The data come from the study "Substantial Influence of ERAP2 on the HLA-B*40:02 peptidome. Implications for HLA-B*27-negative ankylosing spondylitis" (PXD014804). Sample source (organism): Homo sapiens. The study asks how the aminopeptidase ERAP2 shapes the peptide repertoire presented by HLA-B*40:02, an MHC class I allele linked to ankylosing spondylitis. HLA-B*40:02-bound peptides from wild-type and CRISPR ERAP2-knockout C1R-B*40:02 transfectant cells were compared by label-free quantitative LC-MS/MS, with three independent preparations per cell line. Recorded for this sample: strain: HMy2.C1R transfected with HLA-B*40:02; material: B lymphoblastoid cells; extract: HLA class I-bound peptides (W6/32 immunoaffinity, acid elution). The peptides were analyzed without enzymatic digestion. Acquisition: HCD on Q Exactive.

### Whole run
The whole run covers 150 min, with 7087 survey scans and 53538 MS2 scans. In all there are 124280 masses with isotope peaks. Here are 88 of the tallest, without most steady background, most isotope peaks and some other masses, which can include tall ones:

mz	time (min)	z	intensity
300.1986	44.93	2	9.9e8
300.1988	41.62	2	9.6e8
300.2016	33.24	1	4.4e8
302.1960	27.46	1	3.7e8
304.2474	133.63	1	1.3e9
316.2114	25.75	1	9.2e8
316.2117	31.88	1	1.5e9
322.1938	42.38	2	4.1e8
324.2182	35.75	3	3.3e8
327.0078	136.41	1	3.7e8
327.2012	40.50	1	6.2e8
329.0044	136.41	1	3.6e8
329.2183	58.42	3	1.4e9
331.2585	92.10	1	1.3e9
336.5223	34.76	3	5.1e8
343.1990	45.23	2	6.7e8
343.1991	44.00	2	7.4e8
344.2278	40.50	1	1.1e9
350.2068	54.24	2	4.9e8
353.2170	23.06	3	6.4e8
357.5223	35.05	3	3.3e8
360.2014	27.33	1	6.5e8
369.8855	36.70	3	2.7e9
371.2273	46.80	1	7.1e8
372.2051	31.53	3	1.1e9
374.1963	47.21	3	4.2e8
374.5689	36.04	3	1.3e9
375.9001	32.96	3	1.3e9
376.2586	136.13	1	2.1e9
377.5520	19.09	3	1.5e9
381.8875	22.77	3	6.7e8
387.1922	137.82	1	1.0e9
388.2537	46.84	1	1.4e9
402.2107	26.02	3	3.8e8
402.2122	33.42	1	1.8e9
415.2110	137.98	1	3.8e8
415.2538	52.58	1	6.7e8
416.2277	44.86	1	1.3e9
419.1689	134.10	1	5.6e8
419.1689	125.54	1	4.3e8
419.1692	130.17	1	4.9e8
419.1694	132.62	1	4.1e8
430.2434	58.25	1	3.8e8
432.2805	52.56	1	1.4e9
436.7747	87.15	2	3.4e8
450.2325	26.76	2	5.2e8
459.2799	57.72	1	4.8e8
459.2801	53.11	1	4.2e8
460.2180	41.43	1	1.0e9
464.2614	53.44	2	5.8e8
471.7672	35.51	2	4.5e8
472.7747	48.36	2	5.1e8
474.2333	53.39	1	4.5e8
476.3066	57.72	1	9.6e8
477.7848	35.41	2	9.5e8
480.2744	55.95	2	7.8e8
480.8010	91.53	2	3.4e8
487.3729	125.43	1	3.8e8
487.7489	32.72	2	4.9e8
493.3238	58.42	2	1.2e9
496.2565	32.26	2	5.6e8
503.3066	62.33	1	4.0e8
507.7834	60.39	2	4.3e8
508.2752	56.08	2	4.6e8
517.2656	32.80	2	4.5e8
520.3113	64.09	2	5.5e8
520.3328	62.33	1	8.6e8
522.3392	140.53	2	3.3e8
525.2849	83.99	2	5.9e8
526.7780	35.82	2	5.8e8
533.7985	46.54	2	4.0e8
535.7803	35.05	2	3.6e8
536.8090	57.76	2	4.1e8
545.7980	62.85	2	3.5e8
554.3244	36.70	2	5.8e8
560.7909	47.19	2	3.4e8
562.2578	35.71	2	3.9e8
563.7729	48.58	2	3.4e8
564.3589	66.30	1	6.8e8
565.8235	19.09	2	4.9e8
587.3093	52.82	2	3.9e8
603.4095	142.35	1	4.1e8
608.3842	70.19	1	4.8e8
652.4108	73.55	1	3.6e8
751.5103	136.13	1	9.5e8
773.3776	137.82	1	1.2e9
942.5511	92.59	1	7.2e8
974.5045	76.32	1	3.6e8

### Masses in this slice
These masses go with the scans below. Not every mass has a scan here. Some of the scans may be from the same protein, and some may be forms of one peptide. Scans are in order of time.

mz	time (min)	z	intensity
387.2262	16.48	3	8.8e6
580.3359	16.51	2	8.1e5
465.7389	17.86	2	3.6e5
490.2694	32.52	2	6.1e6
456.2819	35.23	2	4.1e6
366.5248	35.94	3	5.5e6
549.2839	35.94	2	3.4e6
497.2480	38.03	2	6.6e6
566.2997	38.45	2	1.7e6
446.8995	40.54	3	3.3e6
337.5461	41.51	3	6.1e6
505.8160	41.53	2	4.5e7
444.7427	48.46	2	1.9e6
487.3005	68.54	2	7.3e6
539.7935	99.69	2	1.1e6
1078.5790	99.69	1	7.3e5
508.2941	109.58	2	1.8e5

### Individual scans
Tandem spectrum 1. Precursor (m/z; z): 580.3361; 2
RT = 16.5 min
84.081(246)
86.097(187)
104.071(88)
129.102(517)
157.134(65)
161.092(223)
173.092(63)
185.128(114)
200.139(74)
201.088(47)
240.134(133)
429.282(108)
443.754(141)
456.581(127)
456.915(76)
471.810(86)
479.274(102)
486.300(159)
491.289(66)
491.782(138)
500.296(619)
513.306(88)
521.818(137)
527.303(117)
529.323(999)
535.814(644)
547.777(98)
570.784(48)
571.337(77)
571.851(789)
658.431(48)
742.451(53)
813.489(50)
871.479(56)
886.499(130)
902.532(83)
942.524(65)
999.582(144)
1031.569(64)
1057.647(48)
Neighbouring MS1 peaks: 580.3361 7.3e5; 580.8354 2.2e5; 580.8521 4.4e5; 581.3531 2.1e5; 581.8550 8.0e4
Assignment: KEKAKETALAA
Confidence in the match: firm
Fragment annotation:
immonium K-NH3 84.081
immonium L/I 86.097
y2 161.092
b2-H2O 240.134
b8²⁺ 443.754
b9-H2O²⁺ 491.289
b9-NH3²⁺ 491.782
b9²⁺ 500.296
b10-NH3²⁺ 527.303
b10²⁺ 535.814
parent-H2O²⁺ 571.337
b8 886.499
y9 902.532
b9 999.582
y10 1031.569

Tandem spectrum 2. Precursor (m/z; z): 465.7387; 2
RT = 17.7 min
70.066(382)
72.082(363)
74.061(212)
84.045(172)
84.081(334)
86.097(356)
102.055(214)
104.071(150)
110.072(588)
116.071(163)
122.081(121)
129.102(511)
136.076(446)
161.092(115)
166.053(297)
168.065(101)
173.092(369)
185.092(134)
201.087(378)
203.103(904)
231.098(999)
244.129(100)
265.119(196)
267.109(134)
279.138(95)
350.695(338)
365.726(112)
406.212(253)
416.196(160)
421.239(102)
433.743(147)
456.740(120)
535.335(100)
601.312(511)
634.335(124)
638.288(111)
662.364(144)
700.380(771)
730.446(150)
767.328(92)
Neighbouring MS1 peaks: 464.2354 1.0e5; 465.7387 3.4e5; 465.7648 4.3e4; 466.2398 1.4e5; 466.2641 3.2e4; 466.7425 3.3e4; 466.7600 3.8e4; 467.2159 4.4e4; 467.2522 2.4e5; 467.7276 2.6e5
Assignment: TEVGKHIM[Oxidation]
Confidence in the match: firm
Fragment annotation:
immonium V 72.082
a1 74.061
immonium E-H2O 84.045
immonium K-NH3 84.081
immonium L/I 86.097
immonium E 102.055
immonium H 110.072
y1 166.053
a2 203.103
b2 231.098
y2 279.138
y6²⁺ 350.695
y7-H2O²⁺ 406.212
y3 416.196
parent-CH4SO²⁺ 433.743
y5 601.312
b6-H2O 634.335
y6 700.380

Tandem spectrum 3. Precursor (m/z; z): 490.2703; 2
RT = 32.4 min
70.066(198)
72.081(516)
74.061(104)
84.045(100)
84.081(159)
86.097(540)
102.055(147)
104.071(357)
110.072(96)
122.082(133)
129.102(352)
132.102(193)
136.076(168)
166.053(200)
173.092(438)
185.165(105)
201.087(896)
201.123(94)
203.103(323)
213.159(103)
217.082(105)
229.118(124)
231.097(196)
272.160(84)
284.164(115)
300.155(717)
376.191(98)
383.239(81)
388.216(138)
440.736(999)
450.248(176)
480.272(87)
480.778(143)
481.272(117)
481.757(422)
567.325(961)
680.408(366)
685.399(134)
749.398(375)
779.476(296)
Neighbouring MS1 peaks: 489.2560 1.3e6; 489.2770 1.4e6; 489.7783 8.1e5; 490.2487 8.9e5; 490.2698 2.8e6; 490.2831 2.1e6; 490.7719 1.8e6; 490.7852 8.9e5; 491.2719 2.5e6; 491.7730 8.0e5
Assignment: REYIGRSV
Confidence in the match: tentative
Fragment annotation:
immonium V 72.081
immonium E-H2O 84.045
immonium L/I 86.097
immonium E 102.055
immonium Y 136.076
b6²⁺ 388.216
parent-H2O²⁺ 481.272
parent-NH3²⁺ 481.757
Likely also present: AEVLPSHKV, charge 2, m/z 490.28; its peaks: b2 201.087, b3 300.155, y3 383.239, y5 567.325, y6 680.408, y7 779.476

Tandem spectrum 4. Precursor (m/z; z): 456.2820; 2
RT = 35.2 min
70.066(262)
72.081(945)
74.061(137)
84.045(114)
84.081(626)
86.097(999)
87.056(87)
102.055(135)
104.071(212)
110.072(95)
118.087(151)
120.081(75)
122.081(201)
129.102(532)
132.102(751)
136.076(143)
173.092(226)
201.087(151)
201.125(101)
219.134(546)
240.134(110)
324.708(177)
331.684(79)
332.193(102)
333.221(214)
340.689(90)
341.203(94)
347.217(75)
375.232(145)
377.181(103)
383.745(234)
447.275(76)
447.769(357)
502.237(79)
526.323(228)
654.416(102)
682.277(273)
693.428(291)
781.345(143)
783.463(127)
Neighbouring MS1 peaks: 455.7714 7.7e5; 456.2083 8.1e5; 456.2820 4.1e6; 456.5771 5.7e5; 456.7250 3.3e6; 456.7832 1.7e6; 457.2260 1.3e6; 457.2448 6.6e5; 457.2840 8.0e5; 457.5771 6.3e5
Assignment: KEKPPITV
Confidence in the match: firm
Fragment annotation:
immonium P 70.066
immonium V 72.081
immonium T 74.061
immonium E-H2O 84.045
immonium K-NH3 84.081
immonium L/I 86.097
immonium E 102.055
y1 118.087
y2-H2O 201.125
y2 219.134
b2-H2O 240.134
b6²⁺ 347.217
parent-H2O²⁺ 447.275
parent-NH3²⁺ 447.769
y5 526.323
y6 654.416
b6 693.428
y7 783.463

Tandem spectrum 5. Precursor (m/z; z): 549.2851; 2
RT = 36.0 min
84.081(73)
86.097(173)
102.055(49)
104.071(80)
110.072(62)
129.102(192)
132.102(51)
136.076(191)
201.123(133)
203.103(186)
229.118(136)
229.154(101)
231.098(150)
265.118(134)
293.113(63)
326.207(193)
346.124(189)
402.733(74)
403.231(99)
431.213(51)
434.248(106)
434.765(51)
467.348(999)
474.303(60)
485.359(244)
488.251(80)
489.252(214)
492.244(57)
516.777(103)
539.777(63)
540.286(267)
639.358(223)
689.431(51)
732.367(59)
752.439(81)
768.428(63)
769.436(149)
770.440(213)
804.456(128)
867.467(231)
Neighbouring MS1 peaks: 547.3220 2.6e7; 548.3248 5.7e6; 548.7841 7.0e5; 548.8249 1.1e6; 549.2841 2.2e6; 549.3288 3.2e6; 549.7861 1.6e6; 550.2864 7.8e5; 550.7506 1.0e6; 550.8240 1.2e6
Assignment: TEDIVHREV
Confidence in the match: firm
Fragment annotation:
immonium L/I 86.097
immonium E 102.055
immonium H 110.072
a2 203.103
y2-H2O 229.118
b2 231.098
b3 346.124
y3 403.231
y4 540.286
y5 639.358
y6 752.439
y7 867.467

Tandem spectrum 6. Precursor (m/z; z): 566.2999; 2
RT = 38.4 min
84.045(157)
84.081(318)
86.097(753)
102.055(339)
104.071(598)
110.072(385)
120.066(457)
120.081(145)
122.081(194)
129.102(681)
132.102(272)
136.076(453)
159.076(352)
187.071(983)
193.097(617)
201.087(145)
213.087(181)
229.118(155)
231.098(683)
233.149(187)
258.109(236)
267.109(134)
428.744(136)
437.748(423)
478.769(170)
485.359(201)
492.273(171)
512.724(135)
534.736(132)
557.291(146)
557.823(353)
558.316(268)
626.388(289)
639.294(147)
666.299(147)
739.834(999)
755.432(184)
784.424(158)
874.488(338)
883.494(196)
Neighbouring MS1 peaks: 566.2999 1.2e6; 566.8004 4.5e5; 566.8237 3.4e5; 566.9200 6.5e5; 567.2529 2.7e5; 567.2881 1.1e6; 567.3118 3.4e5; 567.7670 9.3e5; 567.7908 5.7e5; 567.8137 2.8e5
Assignment: GEAPSKTLVET
Confidence in the match: firm
Fragment annotation:
immonium E-H2O 84.045
immonium K-NH3 84.081
immonium L/I 86.097
y1-H2O 102.055
y1 120.066
a2 159.076
b2 187.071
y2-H2O 231.098
b3 258.109
y8-H2O²⁺ 428.744
y8²⁺ 437.748
parent-H2O²⁺ 557.291
int. PSKTLV 626.388
b8 784.424
y8 874.488
b9 883.494

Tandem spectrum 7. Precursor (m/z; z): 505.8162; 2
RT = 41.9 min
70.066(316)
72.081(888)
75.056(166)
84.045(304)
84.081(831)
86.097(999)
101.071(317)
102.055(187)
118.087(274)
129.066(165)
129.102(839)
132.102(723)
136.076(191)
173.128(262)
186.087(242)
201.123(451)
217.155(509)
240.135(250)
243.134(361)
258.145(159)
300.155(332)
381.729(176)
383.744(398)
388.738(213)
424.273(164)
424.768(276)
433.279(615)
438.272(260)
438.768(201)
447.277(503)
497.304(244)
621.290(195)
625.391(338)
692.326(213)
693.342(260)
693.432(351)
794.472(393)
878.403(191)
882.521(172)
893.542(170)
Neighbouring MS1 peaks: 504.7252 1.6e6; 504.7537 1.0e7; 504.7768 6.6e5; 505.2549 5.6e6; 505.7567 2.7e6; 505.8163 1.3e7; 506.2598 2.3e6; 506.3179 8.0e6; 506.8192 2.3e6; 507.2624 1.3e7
Relative to scan 4, this peptide measures about 99.07 Da heavier. Shared peaks include that scan's b6 and y1. Moved by the same mass: that scan's y5 to 625.391 (y6 here), y7 to 882.521 (y8 here).
Assignment: KEKPPITVV
Confidence in the match: firm
Fragment annotation:
immonium P 70.066
immonium V 72.081
immonium E-H2O 84.045
immonium K-NH3 84.081
immonium L/I 86.097
immonium E 102.055
y1 118.087
int. TV-CO 173.128
int. TV 201.123
y2 217.155
b2-H2O 240.135
b2 258.145
b7-H2O²⁺ 388.738
b8-H2O²⁺ 438.272
b8-NH3²⁺ 438.768
b8²⁺ 447.277
parent-NH3²⁺ 497.304
y6 625.391
b6 693.432
b7 794.472
y8 882.521
b8 893.542

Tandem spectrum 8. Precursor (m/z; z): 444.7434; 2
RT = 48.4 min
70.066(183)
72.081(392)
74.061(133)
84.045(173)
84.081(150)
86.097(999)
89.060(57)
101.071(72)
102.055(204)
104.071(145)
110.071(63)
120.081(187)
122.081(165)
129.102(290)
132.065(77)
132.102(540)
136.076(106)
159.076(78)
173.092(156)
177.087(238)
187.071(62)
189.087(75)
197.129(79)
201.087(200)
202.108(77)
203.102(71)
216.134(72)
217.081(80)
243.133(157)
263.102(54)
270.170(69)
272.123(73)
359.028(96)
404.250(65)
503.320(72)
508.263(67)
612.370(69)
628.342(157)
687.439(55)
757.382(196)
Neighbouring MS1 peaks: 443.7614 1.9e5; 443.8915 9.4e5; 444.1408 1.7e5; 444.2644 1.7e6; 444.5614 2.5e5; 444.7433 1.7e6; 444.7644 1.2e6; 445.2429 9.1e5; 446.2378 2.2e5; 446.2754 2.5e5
Assignment: TLREQEI
Confidence in the match: speculative
Also possible: TERLGAEL (speculative)
Another sequence also explains some of the peaks.
Fragment annotation (best match):
a1 74.061
immonium E-H2O 84.045
immonium L/I 86.097
immonium Q 101.071
immonium E 102.055
y1 132.102
b2-H2O 197.129
y2-H2O 243.133
b5 628.342
b6 757.382

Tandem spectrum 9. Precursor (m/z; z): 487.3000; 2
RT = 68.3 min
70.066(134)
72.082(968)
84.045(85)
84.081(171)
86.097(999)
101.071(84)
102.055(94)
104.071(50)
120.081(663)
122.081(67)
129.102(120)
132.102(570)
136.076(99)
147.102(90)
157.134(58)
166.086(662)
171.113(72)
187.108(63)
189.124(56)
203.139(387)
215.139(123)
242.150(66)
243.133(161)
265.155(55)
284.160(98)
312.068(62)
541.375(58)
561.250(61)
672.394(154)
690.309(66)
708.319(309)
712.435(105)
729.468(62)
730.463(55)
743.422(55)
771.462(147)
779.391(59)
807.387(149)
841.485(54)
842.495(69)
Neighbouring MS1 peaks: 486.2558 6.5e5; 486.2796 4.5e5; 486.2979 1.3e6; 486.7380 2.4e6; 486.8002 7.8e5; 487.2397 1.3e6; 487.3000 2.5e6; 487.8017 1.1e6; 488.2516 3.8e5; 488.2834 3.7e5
Assignment: TEKTVLVAL
Confidence in the match: fair
Fragment annotation:
immonium V 72.082
immonium E-H2O 84.045
immonium K-NH3 84.081
immonium L/I 86.097
immonium E 102.055
y1 132.102
int. VA 171.113
y2 203.139
b6 672.394
b7 771.462
b8 842.495

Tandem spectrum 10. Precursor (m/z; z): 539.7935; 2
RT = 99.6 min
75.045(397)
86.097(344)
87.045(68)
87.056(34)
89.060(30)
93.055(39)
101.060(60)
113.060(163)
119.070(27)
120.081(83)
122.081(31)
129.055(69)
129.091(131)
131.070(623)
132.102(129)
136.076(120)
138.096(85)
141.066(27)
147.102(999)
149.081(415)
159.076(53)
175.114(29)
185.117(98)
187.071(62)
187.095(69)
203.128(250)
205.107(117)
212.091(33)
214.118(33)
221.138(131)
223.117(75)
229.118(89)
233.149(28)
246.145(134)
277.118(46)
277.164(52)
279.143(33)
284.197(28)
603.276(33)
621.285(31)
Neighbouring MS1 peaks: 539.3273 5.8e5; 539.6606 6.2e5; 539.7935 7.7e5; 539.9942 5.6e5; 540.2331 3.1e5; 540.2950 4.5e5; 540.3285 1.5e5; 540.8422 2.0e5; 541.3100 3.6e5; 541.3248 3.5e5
Assignment: GEYTGLLVNL
Confidence in the match: good
Fragment annotation:
immonium L/I 86.097
immonium N 87.056
y1 132.102
immonium Y 136.076
a2 159.076
b2 187.071
y2-NH3 229.118
y2 246.145
b6-H2O 603.276
b6 621.285

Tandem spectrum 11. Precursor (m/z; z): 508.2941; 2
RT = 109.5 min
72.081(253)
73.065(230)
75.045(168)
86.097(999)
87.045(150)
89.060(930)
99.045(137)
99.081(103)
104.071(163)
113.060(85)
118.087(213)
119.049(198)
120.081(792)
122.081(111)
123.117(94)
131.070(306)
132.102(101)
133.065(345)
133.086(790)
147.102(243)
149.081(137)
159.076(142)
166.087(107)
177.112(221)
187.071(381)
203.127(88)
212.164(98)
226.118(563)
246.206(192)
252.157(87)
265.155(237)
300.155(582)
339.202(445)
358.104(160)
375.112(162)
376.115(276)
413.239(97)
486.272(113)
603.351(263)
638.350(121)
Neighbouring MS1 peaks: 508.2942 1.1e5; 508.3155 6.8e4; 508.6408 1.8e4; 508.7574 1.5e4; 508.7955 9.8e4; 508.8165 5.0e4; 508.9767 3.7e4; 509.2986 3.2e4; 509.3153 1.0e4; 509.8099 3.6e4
Assignment: GELLPQIFV
Confidence in the match: firm
Fragment annotation:
immonium V 72.081
immonium L/I 86.097
y1 118.087
immonium F 120.081
a2 159.076
b2 187.071
y2 265.155
b3 300.155
int. LPQ 339.202
b4 413.239
int. PQIF 486.272
y5 603.351
b6 638.350

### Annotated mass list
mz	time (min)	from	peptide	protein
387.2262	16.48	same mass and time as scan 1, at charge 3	KEKAKETALAA	PRELID1
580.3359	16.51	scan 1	KEKAKETALAA	PRELID1
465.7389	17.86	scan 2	TEVGKHIM[Oxidation]	ALDH1L1
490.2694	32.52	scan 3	REYIGRSV (uncertain)	RANBP2 (or a close relative), if the peptide is right
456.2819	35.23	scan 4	KEKPPITV	PRPSAP1 (or a close relative)
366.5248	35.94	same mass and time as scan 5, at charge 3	TEDIVHREV	PRELID1
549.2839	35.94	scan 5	TEDIVHREV	PRELID1
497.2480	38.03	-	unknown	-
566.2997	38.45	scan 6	GEAPSKTLVET	PRELID1
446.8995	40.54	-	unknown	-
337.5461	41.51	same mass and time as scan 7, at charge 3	KEKPPITVV	PRPSAP1 (or a close relative)
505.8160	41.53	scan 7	KEKPPITVV	PRPSAP1 (or a close relative)
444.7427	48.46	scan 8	TLREQEI (only a guess)	-
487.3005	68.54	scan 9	TEKTVLVAL (uncertain)	KIF4A (or a close relative), if the peptide is right
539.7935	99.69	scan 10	GEYTGLLVNL	SLC35E2B
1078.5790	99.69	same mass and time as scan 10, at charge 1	GEYTGLLVNL	SLC35E2B
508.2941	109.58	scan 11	GELLPQIFV	ARMC8

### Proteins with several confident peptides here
- Scans 1, 5 and 6: 3 peptides of PRELI domain-containing protein 1, mitochondrial (PRELID1, Q9Y255). These scans cover residues 36-44, 171-181 and 186-196 of its 219 residues.
- Scans 4 and 7: 2 peptides of Phosphoribosyl pyrophosphate synthase-associated protein 1 (PRPSAP1, Q14558). These scans cover residues 236-244 of its 356 residues. Each could also come from a close relative.